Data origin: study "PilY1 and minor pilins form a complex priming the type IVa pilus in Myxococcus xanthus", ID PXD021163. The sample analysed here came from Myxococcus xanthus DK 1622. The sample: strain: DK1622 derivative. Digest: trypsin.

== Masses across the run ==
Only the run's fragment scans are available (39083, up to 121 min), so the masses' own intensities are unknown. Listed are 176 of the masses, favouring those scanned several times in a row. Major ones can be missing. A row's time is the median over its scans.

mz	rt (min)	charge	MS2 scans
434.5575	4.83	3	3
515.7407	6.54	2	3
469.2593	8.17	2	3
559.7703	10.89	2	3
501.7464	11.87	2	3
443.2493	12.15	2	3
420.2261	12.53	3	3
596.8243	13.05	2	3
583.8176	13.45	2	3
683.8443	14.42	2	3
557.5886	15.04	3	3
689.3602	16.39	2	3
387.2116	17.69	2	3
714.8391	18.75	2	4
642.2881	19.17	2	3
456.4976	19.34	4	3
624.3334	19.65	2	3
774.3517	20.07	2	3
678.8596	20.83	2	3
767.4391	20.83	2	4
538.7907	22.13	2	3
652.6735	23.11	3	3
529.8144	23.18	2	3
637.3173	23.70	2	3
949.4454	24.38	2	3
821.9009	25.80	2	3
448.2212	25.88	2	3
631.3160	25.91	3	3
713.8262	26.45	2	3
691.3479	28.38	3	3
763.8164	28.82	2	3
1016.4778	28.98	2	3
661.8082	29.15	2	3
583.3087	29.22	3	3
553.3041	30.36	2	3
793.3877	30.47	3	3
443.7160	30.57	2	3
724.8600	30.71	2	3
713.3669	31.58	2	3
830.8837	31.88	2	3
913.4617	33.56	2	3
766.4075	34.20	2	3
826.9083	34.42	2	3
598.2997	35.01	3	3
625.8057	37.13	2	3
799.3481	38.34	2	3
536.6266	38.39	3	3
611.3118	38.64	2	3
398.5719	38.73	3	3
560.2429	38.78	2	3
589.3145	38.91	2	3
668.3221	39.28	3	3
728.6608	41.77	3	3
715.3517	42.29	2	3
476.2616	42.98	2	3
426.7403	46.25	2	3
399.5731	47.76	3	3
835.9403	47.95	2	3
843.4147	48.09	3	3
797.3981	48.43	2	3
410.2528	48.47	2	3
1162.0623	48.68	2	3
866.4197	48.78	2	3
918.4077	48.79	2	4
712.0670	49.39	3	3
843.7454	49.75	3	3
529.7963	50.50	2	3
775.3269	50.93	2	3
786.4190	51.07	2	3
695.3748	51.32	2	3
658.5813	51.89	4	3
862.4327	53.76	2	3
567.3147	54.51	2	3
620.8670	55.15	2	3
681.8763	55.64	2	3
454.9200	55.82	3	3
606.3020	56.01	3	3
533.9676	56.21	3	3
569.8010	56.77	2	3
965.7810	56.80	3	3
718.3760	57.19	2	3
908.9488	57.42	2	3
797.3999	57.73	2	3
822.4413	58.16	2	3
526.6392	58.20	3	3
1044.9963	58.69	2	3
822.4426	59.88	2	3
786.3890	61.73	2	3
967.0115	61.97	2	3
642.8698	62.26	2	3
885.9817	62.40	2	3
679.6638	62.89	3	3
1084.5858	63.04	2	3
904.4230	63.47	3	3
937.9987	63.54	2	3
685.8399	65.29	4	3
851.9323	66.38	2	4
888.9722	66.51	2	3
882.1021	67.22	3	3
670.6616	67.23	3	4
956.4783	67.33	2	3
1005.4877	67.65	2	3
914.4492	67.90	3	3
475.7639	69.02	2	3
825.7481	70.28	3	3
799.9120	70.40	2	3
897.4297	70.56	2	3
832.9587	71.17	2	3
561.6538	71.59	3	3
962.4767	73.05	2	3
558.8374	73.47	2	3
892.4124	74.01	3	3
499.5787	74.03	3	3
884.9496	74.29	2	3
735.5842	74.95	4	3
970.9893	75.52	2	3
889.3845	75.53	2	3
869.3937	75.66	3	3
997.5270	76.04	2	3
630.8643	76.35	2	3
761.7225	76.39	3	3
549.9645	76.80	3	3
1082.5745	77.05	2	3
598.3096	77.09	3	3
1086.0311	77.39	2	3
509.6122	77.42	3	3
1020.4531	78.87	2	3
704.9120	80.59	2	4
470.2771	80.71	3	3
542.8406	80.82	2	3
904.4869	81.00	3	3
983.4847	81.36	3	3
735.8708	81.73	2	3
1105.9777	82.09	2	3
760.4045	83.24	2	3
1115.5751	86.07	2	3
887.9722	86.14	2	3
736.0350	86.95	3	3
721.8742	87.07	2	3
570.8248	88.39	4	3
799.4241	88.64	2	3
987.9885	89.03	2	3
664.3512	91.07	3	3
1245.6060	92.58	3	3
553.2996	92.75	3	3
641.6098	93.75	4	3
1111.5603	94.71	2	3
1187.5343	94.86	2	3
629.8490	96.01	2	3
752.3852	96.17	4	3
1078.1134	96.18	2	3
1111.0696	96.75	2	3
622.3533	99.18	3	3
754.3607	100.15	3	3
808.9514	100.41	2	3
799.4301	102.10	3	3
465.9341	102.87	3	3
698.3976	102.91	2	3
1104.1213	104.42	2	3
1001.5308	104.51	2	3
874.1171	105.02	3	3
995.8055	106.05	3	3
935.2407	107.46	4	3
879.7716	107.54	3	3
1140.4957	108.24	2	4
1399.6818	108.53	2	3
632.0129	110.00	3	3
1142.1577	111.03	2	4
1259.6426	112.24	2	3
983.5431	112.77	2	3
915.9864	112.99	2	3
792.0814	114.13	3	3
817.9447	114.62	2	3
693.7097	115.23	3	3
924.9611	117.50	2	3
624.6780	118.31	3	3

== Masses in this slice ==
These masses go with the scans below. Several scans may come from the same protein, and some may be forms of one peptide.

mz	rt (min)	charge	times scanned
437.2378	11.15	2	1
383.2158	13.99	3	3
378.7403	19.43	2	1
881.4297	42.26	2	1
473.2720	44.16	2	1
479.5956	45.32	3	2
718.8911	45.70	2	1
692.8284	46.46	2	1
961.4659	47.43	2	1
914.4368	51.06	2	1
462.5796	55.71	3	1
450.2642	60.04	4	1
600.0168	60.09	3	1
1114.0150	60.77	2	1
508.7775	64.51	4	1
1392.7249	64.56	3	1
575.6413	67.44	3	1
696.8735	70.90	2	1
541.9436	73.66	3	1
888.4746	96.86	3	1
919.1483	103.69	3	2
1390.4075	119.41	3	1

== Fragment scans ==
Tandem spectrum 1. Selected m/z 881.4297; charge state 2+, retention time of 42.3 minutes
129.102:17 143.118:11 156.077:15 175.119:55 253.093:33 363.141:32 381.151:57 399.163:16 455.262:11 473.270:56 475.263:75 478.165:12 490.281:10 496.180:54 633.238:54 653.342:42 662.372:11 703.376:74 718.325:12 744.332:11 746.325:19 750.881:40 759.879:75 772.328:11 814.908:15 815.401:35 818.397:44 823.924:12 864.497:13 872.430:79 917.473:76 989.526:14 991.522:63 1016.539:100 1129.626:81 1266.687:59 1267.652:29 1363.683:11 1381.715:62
Candidate: DQHN(deam)HIVVDLDNVSR
Conf.: very high
From: diguanylate cyclase (MXAN_1525, Q1DC46)
Fragment annotation: y1 = 175.119, int. HN(deam) = 253.093, b3-H2O = 363.141, b3 = 381.151, y4 = 475.263, b4-H2O = 478.165, b4 = 496.180, b5 = 633.238, y6 = 703.376, a6 = 718.325, b6 = 746.325, y13-H2O²⁺ = 750.881, y14-H2O²⁺ = 814.908, y14-NH3²⁺ = 815.401, y7 = 818.397, y14²⁺ = 823.924, prec-H2O²⁺ = 872.430, y8 = 917.473, y9 = 1016.539, y10 = 1129.626, y11 = 1266.687, y12 = 1381.715

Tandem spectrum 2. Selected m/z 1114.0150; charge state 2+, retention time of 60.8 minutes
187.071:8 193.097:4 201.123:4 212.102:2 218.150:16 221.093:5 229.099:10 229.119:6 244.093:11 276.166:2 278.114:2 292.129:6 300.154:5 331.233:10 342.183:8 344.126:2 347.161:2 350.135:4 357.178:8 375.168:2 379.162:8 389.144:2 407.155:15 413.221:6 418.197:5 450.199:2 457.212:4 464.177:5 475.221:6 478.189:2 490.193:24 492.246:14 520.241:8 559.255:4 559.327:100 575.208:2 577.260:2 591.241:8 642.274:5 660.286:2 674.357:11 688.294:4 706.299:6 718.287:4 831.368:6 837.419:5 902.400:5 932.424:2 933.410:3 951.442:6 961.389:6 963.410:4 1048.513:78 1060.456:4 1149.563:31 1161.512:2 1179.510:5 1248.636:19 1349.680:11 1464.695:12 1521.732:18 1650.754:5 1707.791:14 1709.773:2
Candidate: LDAGYGEGNTVTPNYDPMIAK picked at isotope +1
Conf.: high
From: Biotin carboxylase (mxan5595, Q1A7N2)
Fragment annotation: int. DA = 187.071, int. GY-CO = 193.097, a2 = 201.123, int. PN = 212.102, y2 = 218.150, int. GY = 221.093, int. PM = 229.099, b2 = 229.119, int. DAG = 244.093, int. NY = 278.114, int. AGY = 292.129, b3 = 300.154, y3 = 331.233, int. PMI = 342.183, int. DPM = 344.126, int. YGE = 350.135, b4 = 357.178, int. PNY = 375.168, int. DAGY = 407.155, int. PMIA = 413.221, int. DPMI = 457.212, int. PNYD = 490.193, a5 = 492.246, b5 = 520.241, b6-H2O = 559.255, y5 = 559.327, b6 = 577.260, y6 = 674.357, b7-H2O = 688.294, b7 = 706.299, int. PNYDPM = 718.287, y7 = 837.419, b10-NH3 = 961.389, y9 = 1048.513, b11-NH3 = 1060.456, y10 = 1149.563, b12-NH3 = 1161.512, y11 = 1248.636, y12 = 1349.680

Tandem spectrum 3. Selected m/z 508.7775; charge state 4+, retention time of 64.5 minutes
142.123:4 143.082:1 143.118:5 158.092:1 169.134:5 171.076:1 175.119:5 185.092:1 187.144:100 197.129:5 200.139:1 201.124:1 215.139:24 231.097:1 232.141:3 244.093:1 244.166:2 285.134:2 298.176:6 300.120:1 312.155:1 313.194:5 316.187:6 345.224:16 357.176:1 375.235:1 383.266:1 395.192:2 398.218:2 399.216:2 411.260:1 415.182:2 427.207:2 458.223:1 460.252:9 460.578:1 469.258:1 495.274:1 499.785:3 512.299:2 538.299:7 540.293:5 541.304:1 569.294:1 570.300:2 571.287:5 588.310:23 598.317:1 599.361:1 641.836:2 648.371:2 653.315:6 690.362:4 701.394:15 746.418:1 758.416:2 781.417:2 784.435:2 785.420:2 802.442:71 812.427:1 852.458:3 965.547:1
Candidate: AAFHLIPSTEIAKDYSLR
Conf.: high
From: Alkaline phosphatase (MXAN_1389, Q1DCH7)
Fragment annotation: b2 = 143.082, y1-NH3 = 158.092, y1 = 175.119, y3 = 375.235, y10³⁺ = 399.216, b4 = 427.207, y12³⁺ = 460.578, a5 = 512.299, y4 = 538.299, b5 = 540.293, y10²⁺ = 598.317, y11²⁺ = 641.836, y12²⁺ = 690.362, y6 = 781.417, y7 = 852.458, y8 = 965.547

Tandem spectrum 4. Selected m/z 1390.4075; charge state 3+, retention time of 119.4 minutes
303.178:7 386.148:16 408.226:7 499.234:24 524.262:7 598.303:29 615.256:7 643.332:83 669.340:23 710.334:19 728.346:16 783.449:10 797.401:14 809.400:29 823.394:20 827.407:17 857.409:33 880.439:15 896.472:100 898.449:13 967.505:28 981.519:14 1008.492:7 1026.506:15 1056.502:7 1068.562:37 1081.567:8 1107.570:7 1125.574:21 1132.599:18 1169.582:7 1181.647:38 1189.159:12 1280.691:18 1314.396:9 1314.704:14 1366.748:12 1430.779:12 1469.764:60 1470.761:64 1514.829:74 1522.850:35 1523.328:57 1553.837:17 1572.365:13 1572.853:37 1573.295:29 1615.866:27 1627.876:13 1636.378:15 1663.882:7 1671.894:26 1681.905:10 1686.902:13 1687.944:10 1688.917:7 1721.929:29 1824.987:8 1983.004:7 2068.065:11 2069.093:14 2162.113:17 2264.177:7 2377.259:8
Candidate: no confident match

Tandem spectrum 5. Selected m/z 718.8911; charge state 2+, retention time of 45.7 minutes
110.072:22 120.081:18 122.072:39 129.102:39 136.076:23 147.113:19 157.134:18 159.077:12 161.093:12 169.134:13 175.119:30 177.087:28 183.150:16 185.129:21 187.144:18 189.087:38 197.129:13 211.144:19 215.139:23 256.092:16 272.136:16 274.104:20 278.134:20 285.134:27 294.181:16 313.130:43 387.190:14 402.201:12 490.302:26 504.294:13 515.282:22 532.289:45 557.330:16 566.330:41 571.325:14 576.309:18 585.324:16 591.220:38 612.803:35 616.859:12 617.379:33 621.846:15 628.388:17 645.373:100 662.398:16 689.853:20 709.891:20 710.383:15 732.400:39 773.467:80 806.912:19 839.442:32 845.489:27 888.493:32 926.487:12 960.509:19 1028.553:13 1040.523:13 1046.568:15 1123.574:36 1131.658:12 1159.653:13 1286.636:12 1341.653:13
Candidate: RDFIIKDGTITSA
Conf.: very high
From: Alkaline phosphatase (MXAN_1389, Q1DCH7)
Fragment annotation: immonium F = 120.081, y2-H2O = 159.077, y2 = 177.087, int. DGT-H2O = 256.092, b2 = 272.136, int. DGT = 274.104, y3 = 278.134, int. DGTI = 387.190, int. KDGT = 402.201, a4 = 504.294, b4 = 532.289, b10-H2O²⁺ = 571.325, a5 = 617.379, b11-H2O²⁺ = 621.846, b5 = 645.373, prec-H2O²⁺ = 709.891, prec-NH3²⁺ = 710.383, b6 = 773.467, b7 = 888.493, b9-H2O = 1028.553, b9 = 1046.568, a10 = 1131.658, b10 = 1159.653

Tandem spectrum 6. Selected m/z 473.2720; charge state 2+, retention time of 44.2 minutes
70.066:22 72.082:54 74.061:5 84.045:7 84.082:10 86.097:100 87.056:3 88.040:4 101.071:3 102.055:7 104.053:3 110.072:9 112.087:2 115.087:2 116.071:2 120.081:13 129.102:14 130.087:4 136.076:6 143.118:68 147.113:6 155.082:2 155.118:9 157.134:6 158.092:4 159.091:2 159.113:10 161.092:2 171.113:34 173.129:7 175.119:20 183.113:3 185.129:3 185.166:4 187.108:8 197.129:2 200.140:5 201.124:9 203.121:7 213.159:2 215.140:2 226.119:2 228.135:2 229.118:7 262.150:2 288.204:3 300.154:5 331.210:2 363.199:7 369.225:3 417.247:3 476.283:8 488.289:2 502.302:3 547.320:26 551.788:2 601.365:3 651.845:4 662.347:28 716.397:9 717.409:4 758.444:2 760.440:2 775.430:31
Candidate: AVLDALTSR
Conf.: very high
From: non-specific serine/threonine protein kinase (MXAN_2680, Q1D8X6)
Fragment annotation: immonium V = 72.082, immonium T = 74.061, immonium L/I = 86.097, immonium D = 88.040, immonium R-NH3 = 112.087, a2 = 143.118, int. AL-CO = 157.134, y1-NH3 = 158.092, b2 = 171.113, y1 = 175.119, int. AL = 185.129, int. VL-CO = 185.166, int. LT-H2O = 197.129, int. LD-CO = 201.124, int. VL = 213.159, int. LT = 215.140, int. LD = 229.118, y2 = 262.150, int. LDA = 300.154, y3 = 363.199, y4 = 476.283, y5 = 547.320, y6 = 662.347, y7 = 775.430

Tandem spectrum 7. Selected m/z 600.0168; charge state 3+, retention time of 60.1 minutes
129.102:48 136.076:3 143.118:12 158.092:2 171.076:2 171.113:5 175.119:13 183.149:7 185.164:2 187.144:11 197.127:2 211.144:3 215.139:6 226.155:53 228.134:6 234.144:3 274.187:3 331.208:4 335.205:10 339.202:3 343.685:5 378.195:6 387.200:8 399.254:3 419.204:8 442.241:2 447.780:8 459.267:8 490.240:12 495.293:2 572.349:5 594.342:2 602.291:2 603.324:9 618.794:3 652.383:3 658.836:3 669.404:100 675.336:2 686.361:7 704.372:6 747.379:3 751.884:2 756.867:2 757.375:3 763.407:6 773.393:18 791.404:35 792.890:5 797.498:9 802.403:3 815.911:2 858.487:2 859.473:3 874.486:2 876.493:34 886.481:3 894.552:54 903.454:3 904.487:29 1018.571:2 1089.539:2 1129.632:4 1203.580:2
Candidate: RFDALTSLPKPIQGVR
Conf.: very high
From: Lipoprotein (MXAN_7332, Q1CVX8)
Fragment annotation: y1-NH3 = 158.092, y1 = 175.119, int. LP-CO = 183.149, int. LT-CO = 187.144, int. LT-H2O = 197.127, int. LP = 211.144, int. LT = 215.139, int. PK = 226.155, y2 = 274.187, y3 = 331.208, y6²⁺ = 335.205, int. PIQ = 339.202, b6-H2O²⁺ = 343.685, b7-H2O²⁺ = 387.200, y7²⁺ = 399.254, b3 = 419.204, y4-NH3 = 442.241, y8²⁺ = 447.780, y4 = 459.267, b4 = 490.240, int. PIQGV = 495.293, y5 = 572.349, prec-NH3³⁺ = 594.342, b5 = 603.324, y6-NH3 = 652.383, y6 = 669.404, b6-H2O = 686.361, b6 = 704.372, a7 = 763.407, b7-H2O = 773.393, b7 = 791.404, y7 = 797.498, a8 = 876.493, b8-H2O = 886.481, y8 = 894.552, b8 = 904.487, b10 = 1129.632
Looks chimeric with: GLGASVLNWTHTGSSVSK/3 at m/z 600.98, with b2 = 171.113, b3 = 228.134, y2 = 234.144, y8 = 802.403, y9 = 903.454, y11 = 1203.580

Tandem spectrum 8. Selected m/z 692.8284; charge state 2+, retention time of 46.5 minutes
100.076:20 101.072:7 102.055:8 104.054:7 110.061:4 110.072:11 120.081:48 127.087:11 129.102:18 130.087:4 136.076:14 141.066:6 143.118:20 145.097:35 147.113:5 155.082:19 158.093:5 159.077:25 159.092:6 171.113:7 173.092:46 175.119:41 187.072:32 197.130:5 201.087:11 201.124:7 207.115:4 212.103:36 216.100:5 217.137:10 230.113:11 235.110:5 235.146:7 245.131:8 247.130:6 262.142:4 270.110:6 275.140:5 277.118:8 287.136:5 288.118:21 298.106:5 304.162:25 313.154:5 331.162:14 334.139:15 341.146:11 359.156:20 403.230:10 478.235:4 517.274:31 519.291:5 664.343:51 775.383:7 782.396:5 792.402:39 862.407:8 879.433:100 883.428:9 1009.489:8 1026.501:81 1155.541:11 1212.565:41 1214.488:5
Candidate: ATGEFSQFNVER
Conf.: very high
From: Acylphosphatase (acyP, Q1D0P6)
Fragment annotation: immonium Q = 101.072, immonium E = 102.055, immonium F = 120.081, int. TG-H2O = 141.066, a2 = 145.097, b2-H2O = 155.082, y1-NH3 = 158.093, int. TG = 159.077, b2 = 173.092, y1 = 175.119, int. GE = 187.072, int. FS-CO = 207.115, b3-H2O = 212.103, int. SQ = 216.100, b3 = 230.113, int. FS = 235.110, int. TGE-H2O = 270.110, int. EF = 277.118, y2-NH3 = 287.136, int. TGE = 288.118, y2 = 304.162, a4 = 331.162, int. GEF = 334.139, b4-H2O = 341.146, b4 = 359.156, y3 = 403.230, y4 = 517.274, y5 = 664.343, y6 = 792.402, y7-NH3 = 862.407, y7 = 879.433, y8 = 1026.501, y9 = 1155.541, y10 = 1212.565

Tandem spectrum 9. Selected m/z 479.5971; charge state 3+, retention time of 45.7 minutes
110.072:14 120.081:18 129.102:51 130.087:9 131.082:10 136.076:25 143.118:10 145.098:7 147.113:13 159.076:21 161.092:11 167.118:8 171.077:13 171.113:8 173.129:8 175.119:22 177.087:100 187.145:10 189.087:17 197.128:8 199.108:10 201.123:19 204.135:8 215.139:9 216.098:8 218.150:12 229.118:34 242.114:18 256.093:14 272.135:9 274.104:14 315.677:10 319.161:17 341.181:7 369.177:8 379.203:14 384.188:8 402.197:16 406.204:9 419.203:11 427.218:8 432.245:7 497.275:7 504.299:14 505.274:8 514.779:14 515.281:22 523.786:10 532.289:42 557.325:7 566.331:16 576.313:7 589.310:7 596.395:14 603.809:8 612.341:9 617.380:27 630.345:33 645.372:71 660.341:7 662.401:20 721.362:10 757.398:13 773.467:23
The same neutral mass as scan 5, at another charge and at about the same time. The peaks in common include scan 5's b2, b4, b5, b6 and y2.
Candidate: RDFIIKDGTITSA
Conf.: very high
From: Alkaline phosphatase (MXAN_1389, Q1DCH7)
Fragment annotation: immonium F = 120.081, y2-H2O = 159.076, y2 = 177.087, int. DGT-H2O = 256.093, b2 = 272.135, int. DGT = 274.104, int. KDGT = 402.197, b3 = 419.203, b9-H2O²⁺ = 514.779, b9²⁺ = 523.786, b4 = 532.289, a5 = 617.380, b5 = 645.372, b6 = 773.467

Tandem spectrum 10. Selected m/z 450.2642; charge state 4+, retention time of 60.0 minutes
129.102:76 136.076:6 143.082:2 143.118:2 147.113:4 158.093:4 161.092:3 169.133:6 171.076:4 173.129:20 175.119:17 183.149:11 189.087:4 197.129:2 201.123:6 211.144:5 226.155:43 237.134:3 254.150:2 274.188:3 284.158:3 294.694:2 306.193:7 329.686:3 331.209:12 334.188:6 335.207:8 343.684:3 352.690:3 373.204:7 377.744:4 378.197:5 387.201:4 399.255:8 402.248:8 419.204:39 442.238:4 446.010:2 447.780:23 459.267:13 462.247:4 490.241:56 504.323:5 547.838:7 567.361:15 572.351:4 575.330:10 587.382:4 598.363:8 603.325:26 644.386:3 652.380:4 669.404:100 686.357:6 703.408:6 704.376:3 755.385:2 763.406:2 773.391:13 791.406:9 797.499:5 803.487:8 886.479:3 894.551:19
The same neutral mass as scan 7, at another charge and at about the same time. Shared peaks include that scan's y4, y5, y6, y6²⁺, y7, y7²⁺, y8 and y8²⁺.
Candidate: RFDALTSLPKPIQGVR
Conf.: very high
From: Lipoprotein (MXAN_7332, Q1CVX8)
Fragment annotation: y1-NH3 = 158.093, int. TS-CO = 161.092, int. TS-H2O = 171.076, int. SL-CO = 173.129, y1 = 175.119, int. LP-CO = 183.149, int. TS = 189.087, int. SL = 201.123, int. LP = 211.144, int. PK = 226.155, y2 = 274.188, y3 = 331.209, y6²⁺ = 335.207, b6-H2O²⁺ = 343.684, b6²⁺ = 352.690, b7-H2O²⁺ = 387.201, y7²⁺ = 399.255, b3 = 419.204, y4-NH3 = 442.238, prec-NH3⁴⁺ = 446.010, y8²⁺ = 447.780, y4 = 459.267, a4 = 462.247, b4 = 490.241, y9²⁺ = 504.323, y10²⁺ = 547.838, y5 = 572.351, a5 = 575.330, y11²⁺ = 598.363, b5 = 603.325, y6-NH3 = 652.380, y6 = 669.404, b6-H2O = 686.357, b6 = 704.376, a7 = 763.406, b7-H2O = 773.391, b7 = 791.406, y7 = 797.499, b8-H2O = 886.479, y8 = 894.551

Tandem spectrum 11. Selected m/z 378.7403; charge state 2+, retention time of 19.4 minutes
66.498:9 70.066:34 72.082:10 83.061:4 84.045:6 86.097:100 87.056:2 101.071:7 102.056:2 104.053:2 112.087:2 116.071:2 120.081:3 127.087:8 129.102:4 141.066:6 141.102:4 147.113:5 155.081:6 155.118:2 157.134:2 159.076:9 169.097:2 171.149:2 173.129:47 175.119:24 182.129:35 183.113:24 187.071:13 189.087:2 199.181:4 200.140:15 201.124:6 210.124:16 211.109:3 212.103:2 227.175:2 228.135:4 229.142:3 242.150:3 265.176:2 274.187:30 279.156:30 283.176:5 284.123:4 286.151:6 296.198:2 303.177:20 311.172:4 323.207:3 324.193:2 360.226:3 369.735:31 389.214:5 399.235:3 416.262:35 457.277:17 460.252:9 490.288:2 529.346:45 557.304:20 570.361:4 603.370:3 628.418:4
Candidate: GAVLLQR
Conf.: very high
From: Beta-ketoacyl synthase N-terminal domain-containing protein (MXAN_2097, Q1DAJ8)
Fragment annotation: immonium V = 72.082, immonium Q-NH3 = 84.045, immonium L/I = 86.097, a2 = 101.071, immonium R-NH3 = 112.087, y1 = 175.119, int. LL-CO = 199.181, a3 = 200.140, b3-H2O = 210.124, int. LL = 227.175, b3 = 228.135, int. LQ = 242.150, y4²⁺ = 265.176, y2-NH3 = 286.151, y2 = 303.177, b4-H2O = 323.207, prec-H2O²⁺ = 369.735, y3-NH3 = 399.235, y3 = 416.262, y4 = 529.346, y5 = 628.418

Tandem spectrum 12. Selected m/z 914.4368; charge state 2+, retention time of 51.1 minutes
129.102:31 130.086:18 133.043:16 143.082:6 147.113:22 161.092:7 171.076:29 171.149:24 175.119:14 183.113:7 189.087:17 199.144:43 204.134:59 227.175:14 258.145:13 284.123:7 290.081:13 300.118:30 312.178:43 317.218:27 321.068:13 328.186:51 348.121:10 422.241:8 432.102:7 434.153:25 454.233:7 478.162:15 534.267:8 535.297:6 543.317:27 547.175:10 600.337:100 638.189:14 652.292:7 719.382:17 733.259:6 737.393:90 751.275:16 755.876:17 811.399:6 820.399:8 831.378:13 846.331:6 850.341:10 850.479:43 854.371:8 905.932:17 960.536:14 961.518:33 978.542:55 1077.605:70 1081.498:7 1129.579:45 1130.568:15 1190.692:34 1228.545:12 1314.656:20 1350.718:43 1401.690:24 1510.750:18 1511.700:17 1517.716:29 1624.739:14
Candidate: STEC(cam)C(cam)LVQIHGPELGK
Conf.: very high
From: diguanylate cyclase (MXAN_1525, Q1DC46)
Fragment annotation: y1-H2O = 129.102, y1-NH3 = 130.086, immonium C(cam) = 133.043, y1 = 147.113, a2 = 161.092, b2-H2O = 171.076, b2 = 189.087, y2 = 204.134, int. GPE = 284.123, int. EC(cam) = 290.081, b3-H2O = 300.118, y3 = 317.218, int. C(cam)C(cam) = 321.068, int. C(cam)C(cam)L = 434.153, b4 = 478.162, y5 = 543.317, y6 = 600.337, b5 = 638.189, y7-H2O = 719.382, b6-H2O = 733.259, y7 = 737.393, b6 = 751.275, y13²⁺ = 755.876, y14-H2O²⁺ = 811.399, y14²⁺ = 820.399, b7 = 850.341, y8 = 850.479, prec-NH3²⁺ = 905.932, y9-NH3 = 961.518, y9 = 978.542, y10 = 1077.605, y11 = 1190.692, b10 = 1228.545, y12 = 1350.718, y13 = 1510.750, b14 = 1624.739

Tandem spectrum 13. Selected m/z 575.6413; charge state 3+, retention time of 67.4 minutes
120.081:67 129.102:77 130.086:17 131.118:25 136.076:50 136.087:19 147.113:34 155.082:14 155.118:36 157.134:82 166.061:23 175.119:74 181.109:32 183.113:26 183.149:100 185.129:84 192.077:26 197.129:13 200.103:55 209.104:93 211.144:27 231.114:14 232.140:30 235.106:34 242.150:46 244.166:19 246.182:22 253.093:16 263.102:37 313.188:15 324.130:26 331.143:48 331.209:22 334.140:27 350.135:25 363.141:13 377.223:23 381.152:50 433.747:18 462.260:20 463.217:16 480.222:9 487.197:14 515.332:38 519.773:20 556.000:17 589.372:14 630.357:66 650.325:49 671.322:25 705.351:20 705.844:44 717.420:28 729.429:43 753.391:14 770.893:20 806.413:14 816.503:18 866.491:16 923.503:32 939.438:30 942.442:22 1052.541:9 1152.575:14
Candidate: LALQFNDGHVDALVGR
Conf.: very high
From: Tetratricopeptide repeat protein (MXAN_2459, Q1D9J4)
Fragment annotation: immonium F = 120.081, a2 = 157.134, y1 = 175.119, b2 = 185.129, y2 = 232.140, int. ALQ = 313.188, y3 = 331.209, y8²⁺ = 433.747, y9²⁺ = 462.260, y5 = 515.332, y10²⁺ = 519.773, y6 = 630.357, y12²⁺ = 650.325, y13-H2O²⁺ = 705.351, y13-NH3²⁺ = 705.844, y7 = 729.429, y14²⁺ = 770.893, y15²⁺ = 806.413, y8 = 866.491, y9 = 923.503, y11 = 1152.575

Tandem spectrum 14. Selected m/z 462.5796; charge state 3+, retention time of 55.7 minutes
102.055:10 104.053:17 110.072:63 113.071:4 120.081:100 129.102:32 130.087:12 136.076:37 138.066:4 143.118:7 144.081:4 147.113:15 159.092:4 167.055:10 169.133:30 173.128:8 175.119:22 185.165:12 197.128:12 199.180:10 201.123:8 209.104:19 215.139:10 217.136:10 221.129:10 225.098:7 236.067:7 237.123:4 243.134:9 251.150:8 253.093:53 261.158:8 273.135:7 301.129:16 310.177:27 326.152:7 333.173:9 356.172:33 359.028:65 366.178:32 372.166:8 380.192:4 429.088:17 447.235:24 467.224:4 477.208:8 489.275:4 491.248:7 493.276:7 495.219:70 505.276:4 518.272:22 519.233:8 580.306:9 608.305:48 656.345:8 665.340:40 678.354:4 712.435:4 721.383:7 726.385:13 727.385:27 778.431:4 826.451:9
Candidate: DHIELIFAHYK
Conf.: very high
From: non-specific serine/threonine protein kinase (MXAN_2680, Q1D8X6)
Fragment annotation: immonium E = 102.055, immonium H = 110.072, immonium F = 120.081, y1-H2O = 129.102, y1-NH3 = 130.087, immonium Y = 136.076, y1 = 147.113, int. AH = 209.104, int. IE-CO = 215.139, a2 = 225.098, int. IE = 243.134, int. HI = 251.150, b2 = 253.093, int. IF = 261.158, int. HY-CO = 273.135, int. HY = 301.129, y2 = 310.177, y5²⁺ = 333.173, int. FAH = 356.172, b3 = 366.178, int. AHY = 372.166, int. HIE = 380.192, y3 = 447.235, a4 = 467.224, b4-H2O = 477.208, int. HIEL = 493.276, b4 = 495.219, y4 = 518.272, int. FAHY = 519.233, a5 = 580.306, b5 = 608.305, y5 = 665.340, b6 = 721.383, y6 = 778.431

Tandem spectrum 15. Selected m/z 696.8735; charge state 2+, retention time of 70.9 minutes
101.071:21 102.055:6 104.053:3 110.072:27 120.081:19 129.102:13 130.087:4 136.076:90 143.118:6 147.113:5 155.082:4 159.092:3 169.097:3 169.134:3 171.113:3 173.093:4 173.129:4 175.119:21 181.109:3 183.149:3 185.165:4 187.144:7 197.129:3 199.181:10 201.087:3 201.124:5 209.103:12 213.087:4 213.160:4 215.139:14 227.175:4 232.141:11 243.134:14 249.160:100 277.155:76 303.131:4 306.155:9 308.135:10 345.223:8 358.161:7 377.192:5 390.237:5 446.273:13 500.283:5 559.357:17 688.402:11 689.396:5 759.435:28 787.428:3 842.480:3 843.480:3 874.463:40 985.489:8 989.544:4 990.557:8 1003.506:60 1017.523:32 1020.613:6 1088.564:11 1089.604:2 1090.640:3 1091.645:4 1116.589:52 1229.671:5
Candidate: YLIEDAELTIGR
Conf.: very high
From: diguanylate cyclase (MXAN_1525, Q1DC46)
Fragment annotation: immonium E = 102.055, immonium Y = 136.076, int. IG-CO = 143.118, int. IG = 171.113, int. AE-CO = 173.093, y1 = 175.119, int. LT-CO = 187.144, int. LT-H2O = 197.129, int. LI-CO = 199.181, int. AE = 201.087, int. LT = 215.139, int. LI = 227.175, y2 = 232.141, int. IE = 243.134, a2 = 249.160, b2 = 277.155, y3 = 345.223, int. IED = 358.161, b3 = 390.237, y4 = 446.273, y5 = 559.357, y6 = 688.402, y7 = 759.435, y8 = 874.463, y9-H2O = 985.489, y9 = 1003.506, y10 = 1116.589, y11 = 1229.671

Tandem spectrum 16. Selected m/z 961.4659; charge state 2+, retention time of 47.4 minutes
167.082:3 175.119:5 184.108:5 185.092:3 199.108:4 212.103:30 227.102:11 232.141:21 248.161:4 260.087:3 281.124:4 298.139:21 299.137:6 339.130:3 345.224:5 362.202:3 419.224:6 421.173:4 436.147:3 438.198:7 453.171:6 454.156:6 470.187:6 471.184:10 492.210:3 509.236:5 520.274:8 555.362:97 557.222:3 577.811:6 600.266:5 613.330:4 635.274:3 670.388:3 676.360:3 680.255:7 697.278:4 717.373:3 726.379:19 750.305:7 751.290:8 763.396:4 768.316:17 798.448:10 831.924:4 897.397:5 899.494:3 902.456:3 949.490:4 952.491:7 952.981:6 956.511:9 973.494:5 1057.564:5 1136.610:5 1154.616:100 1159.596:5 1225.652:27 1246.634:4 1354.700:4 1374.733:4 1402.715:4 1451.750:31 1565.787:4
Candidate: GDSPNPEAPTGTGADPLIGR
Conf.: very high
From: non-specific serine/threonine protein kinase (MXAN_2680, Q1D8X6)
Fragment annotation: int. SP-H2O = 167.082, y1 = 175.119, int. PN-CO = 184.108, int. SP = 185.092, int. PT = 199.108, int. PN = 212.103, int. PE = 227.102, y2 = 232.141, b3 = 260.087, int. SPN-H2O = 281.124, int. PEA = 298.139, int. SPN = 299.137, b4-H2O = 339.130, y3 = 345.224, int. PNPE = 438.198, b5-H2O = 453.171, b5-NH3 = 454.156, b5 = 471.184, int. PNPEA = 509.236, y5 = 555.362, y12²⁺ = 577.811, y13²⁺ = 613.330, y6 = 670.388, b7-NH3 = 680.255, b7 = 697.278, y15-H2O²⁺ = 717.373, y15²⁺ = 726.379, b8-H2O = 750.305, b8-NH3 = 751.290, b8 = 768.316, y8 = 798.448, y17²⁺ = 831.924, y9 = 899.494, y10 = 956.511, y11 = 1057.564, y12-H2O = 1136.610, y12 = 1154.616, y13 = 1225.652, y14 = 1354.700, y15 = 1451.750, y16 = 1565.787
Looks chimeric with: RDLSSETLASVSGVTGNTK/2 at m/z 961.50, with y2 = 248.161, y3 = 362.202, y4 = 419.224, y5 = 520.274, y7 = 676.360, y8 = 763.396, b8 = 902.456, y10 = 949.490, b9 = 973.494, b11 = 1159.596, b12 = 1246.634, b14 = 1402.715

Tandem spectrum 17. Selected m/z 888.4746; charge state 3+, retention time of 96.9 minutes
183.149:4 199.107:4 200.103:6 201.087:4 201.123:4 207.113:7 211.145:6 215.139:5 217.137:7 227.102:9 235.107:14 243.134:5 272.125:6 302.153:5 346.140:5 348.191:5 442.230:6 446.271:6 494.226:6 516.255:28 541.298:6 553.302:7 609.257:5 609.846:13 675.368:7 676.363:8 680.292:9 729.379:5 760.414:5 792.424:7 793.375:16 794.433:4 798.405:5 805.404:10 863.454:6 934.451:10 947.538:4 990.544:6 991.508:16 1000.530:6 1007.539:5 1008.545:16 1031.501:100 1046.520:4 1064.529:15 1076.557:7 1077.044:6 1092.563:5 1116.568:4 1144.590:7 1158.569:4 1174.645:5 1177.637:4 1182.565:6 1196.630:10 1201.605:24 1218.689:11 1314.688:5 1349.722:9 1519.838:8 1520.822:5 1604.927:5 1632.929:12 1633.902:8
Candidate: EAAAGLERPLPLMLGLPEETELSAR
Conf.: very high
From: Beta-ketoacyl synthase N-terminal domain-containing protein (MXAN_2097, Q1DAJ8)
Fragment annotation: int. PL-CO = 183.149, int. PE-CO = 199.107, int. AAG = 200.103, b2 = 201.087, int. LS = 201.123, int. PL = 211.145, int. LE-CO = 215.139, int. PE = 227.102, int. LE = 243.134, b3 = 272.125, int. MLG = 302.153, y4 = 446.271, y9²⁺ = 516.255, b11²⁺ = 553.302, b12²⁺ = 609.846, b13²⁺ = 675.368, y6 = 676.363, b15²⁺ = 760.414, b8 = 798.405, y7 = 805.404, y8 = 934.451, b10-H2O = 990.544, b10-NH3 = 991.508, b10 = 1008.545, y9 = 1031.501, y10 = 1144.590, y11 = 1201.605, b12 = 1218.689, y12 = 1314.688, b13 = 1349.722, b15 = 1519.838, a16 = 1604.927, b16 = 1632.929

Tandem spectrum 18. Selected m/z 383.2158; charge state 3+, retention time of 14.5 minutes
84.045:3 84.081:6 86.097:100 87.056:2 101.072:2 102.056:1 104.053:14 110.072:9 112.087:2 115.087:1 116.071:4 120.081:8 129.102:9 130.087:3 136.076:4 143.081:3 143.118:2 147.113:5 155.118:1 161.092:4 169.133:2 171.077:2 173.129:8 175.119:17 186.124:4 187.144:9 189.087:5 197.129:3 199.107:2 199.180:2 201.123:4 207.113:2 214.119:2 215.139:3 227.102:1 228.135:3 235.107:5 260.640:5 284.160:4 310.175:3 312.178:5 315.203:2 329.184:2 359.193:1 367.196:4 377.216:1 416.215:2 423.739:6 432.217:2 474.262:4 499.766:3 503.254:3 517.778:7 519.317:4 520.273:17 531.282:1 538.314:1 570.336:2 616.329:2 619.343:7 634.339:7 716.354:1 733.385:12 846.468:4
Candidate: ISTLNVHAHR
Conf.: very high
From: diguanylate cyclase (MXAN_1525, Q1DC46)
Fragment annotation: immonium L/I = 86.097, immonium N = 87.056, immonium H = 110.072, immonium R-NH3 = 112.087, int. ST-CO = 161.092, int. ST-H2O = 171.077, a2 = 173.129, y1 = 175.119, int. NV-CO = 186.124, int. TL-CO = 187.144, int. ST = 189.087, int. TL-H2O = 197.129, b2 = 201.123, int. NV = 214.119, int. TL = 215.139, int. LN = 228.135, y4²⁺ = 260.640, b3-H2O = 284.160, y5²⁺ = 310.175, y2 = 312.178, int. TLN = 329.184, y6²⁺ = 367.196, prec-H2O³⁺ = 377.216, int. STLN = 416.215, y7²⁺ = 423.739, y8²⁺ = 474.262, y9²⁺ = 517.778, y4 = 520.273, y5 = 619.343, y6-NH3 = 716.354, y6 = 733.385, y7 = 846.468

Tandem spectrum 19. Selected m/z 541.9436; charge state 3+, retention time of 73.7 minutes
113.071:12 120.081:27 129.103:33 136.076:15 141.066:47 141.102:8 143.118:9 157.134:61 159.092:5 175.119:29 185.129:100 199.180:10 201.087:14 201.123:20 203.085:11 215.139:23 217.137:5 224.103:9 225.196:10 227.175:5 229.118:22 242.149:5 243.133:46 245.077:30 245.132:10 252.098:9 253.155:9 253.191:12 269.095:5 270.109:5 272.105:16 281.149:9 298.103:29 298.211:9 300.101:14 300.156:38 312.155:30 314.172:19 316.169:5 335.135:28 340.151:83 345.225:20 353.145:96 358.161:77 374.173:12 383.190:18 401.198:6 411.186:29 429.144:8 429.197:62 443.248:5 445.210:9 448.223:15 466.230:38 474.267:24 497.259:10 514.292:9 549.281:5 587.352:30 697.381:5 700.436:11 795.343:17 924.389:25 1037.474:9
Candidate: RYQTMDELLEGLR
Conf.: high
From: non-specific serine/threonine protein kinase (MXAN_2680, Q1D8X6)
Fragment annotation: immonium Y = 136.076, y1 = 175.119, y3 = 345.225, y4 = 474.267, b4 = 549.281, y5 = 587.352, y6 = 700.436, b6 = 795.343, b7 = 924.389, b8 = 1037.474

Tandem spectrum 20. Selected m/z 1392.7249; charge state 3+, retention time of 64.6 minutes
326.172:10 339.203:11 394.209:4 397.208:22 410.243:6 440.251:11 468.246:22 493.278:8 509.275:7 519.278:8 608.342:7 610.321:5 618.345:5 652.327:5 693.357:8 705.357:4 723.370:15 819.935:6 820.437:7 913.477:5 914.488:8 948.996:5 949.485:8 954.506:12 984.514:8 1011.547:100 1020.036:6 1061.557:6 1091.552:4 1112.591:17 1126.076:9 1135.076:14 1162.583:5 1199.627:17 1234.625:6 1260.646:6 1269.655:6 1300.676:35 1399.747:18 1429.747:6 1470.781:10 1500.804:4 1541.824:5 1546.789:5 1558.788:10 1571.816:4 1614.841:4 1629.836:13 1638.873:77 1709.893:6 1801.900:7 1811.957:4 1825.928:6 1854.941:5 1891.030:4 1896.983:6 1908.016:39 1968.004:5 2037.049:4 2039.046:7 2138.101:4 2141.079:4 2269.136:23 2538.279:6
Candidate: unassigned

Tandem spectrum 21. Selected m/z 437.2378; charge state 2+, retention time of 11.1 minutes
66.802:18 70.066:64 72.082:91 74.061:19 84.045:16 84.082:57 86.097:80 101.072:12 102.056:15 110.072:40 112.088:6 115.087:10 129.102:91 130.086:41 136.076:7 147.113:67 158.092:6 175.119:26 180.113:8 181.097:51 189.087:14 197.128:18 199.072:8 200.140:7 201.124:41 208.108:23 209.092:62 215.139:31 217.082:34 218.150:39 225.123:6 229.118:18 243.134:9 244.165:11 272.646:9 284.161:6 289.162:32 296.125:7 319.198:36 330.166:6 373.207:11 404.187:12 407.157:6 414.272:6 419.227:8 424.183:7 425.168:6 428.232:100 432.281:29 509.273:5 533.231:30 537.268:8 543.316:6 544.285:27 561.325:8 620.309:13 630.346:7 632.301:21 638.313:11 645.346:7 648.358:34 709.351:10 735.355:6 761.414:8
Candidate: QPSELTAK
Conf.: very high
From: Alkaline phosphatase (MXAN_1389, Q1DCH7)
Fragment annotation: immonium P = 70.066, immonium T = 74.061, immonium E-H2O = 84.045, immonium K-NH3 = 84.082, immonium L/I = 86.097, a1 = 101.072, immonium E = 102.056, y1-H2O = 129.102, y1-NH3 = 130.086, y1 = 147.113, int. SE-CO = 189.087, int. LT-H2O = 197.128, int. SE-H2O = 199.072, y2-H2O = 200.140, y2-NH3 = 201.124, b2-H2O = 208.108, b2-NH3 = 209.092, int. LT = 215.139, int. SE = 217.082, y2 = 218.150, int. EL-H2O = 225.123, int. EL = 243.134, b3-NH3 = 296.125, y3 = 319.198, int. SEL = 330.166, y7²⁺ = 373.207, y4-H2O = 414.272, b4-H2O = 424.183, b4-NH3 = 425.168, prec-H2O²⁺ = 428.232, y4 = 432.281, b5-H2O = 537.268, y5-H2O = 543.316, y5 = 561.325, y6-H2O = 630.346, b6-H2O = 638.313, y6 = 648.358, b7-H2O = 709.351

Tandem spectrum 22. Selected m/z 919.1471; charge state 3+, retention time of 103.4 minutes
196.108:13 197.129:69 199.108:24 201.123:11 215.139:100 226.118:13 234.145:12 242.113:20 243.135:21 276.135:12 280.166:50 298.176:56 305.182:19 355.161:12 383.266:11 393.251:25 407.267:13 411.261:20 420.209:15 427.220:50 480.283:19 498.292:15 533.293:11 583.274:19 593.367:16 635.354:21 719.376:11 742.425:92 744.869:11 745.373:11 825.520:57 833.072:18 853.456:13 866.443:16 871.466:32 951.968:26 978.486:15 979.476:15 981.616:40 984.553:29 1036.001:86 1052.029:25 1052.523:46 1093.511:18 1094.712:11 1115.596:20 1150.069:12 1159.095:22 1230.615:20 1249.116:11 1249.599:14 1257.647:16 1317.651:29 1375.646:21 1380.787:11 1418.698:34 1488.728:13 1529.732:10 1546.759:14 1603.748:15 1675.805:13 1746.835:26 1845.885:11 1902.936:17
Candidate: EIPVTISIGVAEQTSDMLEPTHFIK
Conf.: very high
From: diguanylate cyclase (MXAN_1525, Q1DC46)
Fragment annotation: a2 = 215.139, b2 = 243.135, int. PVT-H2O = 280.166, int. PVT = 298.176, y3 = 407.267, int. IPVT = 411.261, int. PVTIS = 498.292, y6 = 742.425, y7-H2O = 853.456, y7 = 871.466, y17²⁺ = 951.968, y8 = 984.553, y19²⁺ = 1052.029, y9 = 1115.596, y21²⁺ = 1159.095, y10 = 1230.615, y11 = 1317.651, y12 = 1418.698, y13-NH3 = 1529.732, y13 = 1546.759, y14 = 1675.805, y15 = 1746.835, y16 = 1845.885, y17 = 1902.936
Looks chimeric with: GTTPTLDPQEIDIGEHWFWLDASK/3 at m/z 919.44, with y2 = 234.145, y3 = 305.182, y4 = 420.209, y5 = 533.293, y6 = 719.376, y7 = 866.443, y8 = 1052.523, y11 = 1375.646, y12 = 1488.728, y13 = 1603.748

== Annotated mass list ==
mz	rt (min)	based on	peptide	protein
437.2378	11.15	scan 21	QPSELTAK	Alkaline phosphatase (Q1DCH7)
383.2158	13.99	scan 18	ISTLNVHAHR	diguanylate cyclase (Q1DC46)
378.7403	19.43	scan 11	GAVLLQR	Beta-ketoacyl synthase N-terminal domain-containing protein (Q1DAJ8)
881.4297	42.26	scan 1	DQHN(deam)HIVVDLDNVSR	diguanylate cyclase (Q1DC46)
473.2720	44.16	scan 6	AVLDALTSR	non-specific serine/threonine protein kinase (Q1D8X6)
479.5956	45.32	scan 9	RDFIIKDGTITSA	Alkaline phosphatase (Q1DCH7)
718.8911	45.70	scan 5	RDFIIKDGTITSA	Alkaline phosphatase (Q1DCH7)
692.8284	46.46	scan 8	ATGEFSQFNVER	acyP
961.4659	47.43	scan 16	GDSPNPEAPTGTGADPLIGR	non-specific serine/threonine protein kinase (Q1D8X6)
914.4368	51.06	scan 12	STEC(cam)C(cam)LVQIHGPELGK	diguanylate cyclase (Q1DC46)
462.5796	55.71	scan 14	DHIELIFAHYK	non-specific serine/threonine protein kinase (Q1D8X6)
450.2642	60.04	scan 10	RFDALTSLPKPIQGVR	Lipoprotein (Q1CVX8)
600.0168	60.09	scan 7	RFDALTSLPKPIQGVR	Lipoprotein (Q1CVX8)
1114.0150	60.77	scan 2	LDAGYGEGNTVTPNYDPMIAK picked at isotope +1	Biotin carboxylase (Q1A7N2)
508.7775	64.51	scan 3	AAFHLIPSTEIAKDYSLR	Alkaline phosphatase (Q1DCH7)
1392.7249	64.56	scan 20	no label	-
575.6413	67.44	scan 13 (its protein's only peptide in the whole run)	LALQFNDGHVDALVGR	Tetratricopeptide repeat protein (Q1D9J4) (rests on one peptide)
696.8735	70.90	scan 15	YLIEDAELTIGR	diguanylate cyclase (Q1DC46)
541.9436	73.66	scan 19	RYQTMDELLEGLR	non-specific serine/threonine protein kinase (Q1D8X6)
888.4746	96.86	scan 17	EAAAGLERPLPLMLGLPEETELSAR	Beta-ketoacyl synthase N-terminal domain-containing protein (Q1DAJ8)
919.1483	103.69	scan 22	EIPVTISIGVAEQTSDMLEPTHFIK	diguanylate cyclase (Q1DC46)
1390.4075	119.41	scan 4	no label	-

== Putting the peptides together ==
- Scans 1, 12, 15, 18 and 22: 5 peptides of diguanylate cyclase (MXAN_1525, Q1DC46). These scans cover residues 72-97, 99-125 and 311-335 of its 354 residues.
- Scans 3, 5, 9 and 21: 3 peptides of Alkaline phosphatase (MXAN_1389, Q1DCH7). These scans cover residues 700-725 and 729-741 of its 741 residues.
- Scans 6, 14, 16 and 19: 4 peptides of non-specific serine/threonine protein kinase (MXAN_2680, Q1D8X6). These scans cover residues 4-23, 244-254, 288-300 and 650-658 of its 685 residues.
- Scans 11 and 17: 2 peptides of Beta-ketoacyl synthase N-terminal domain-containing protein (MXAN_2097, Q1DAJ8). These scans cover residues 85-109 and 343-349 of its 354 residues.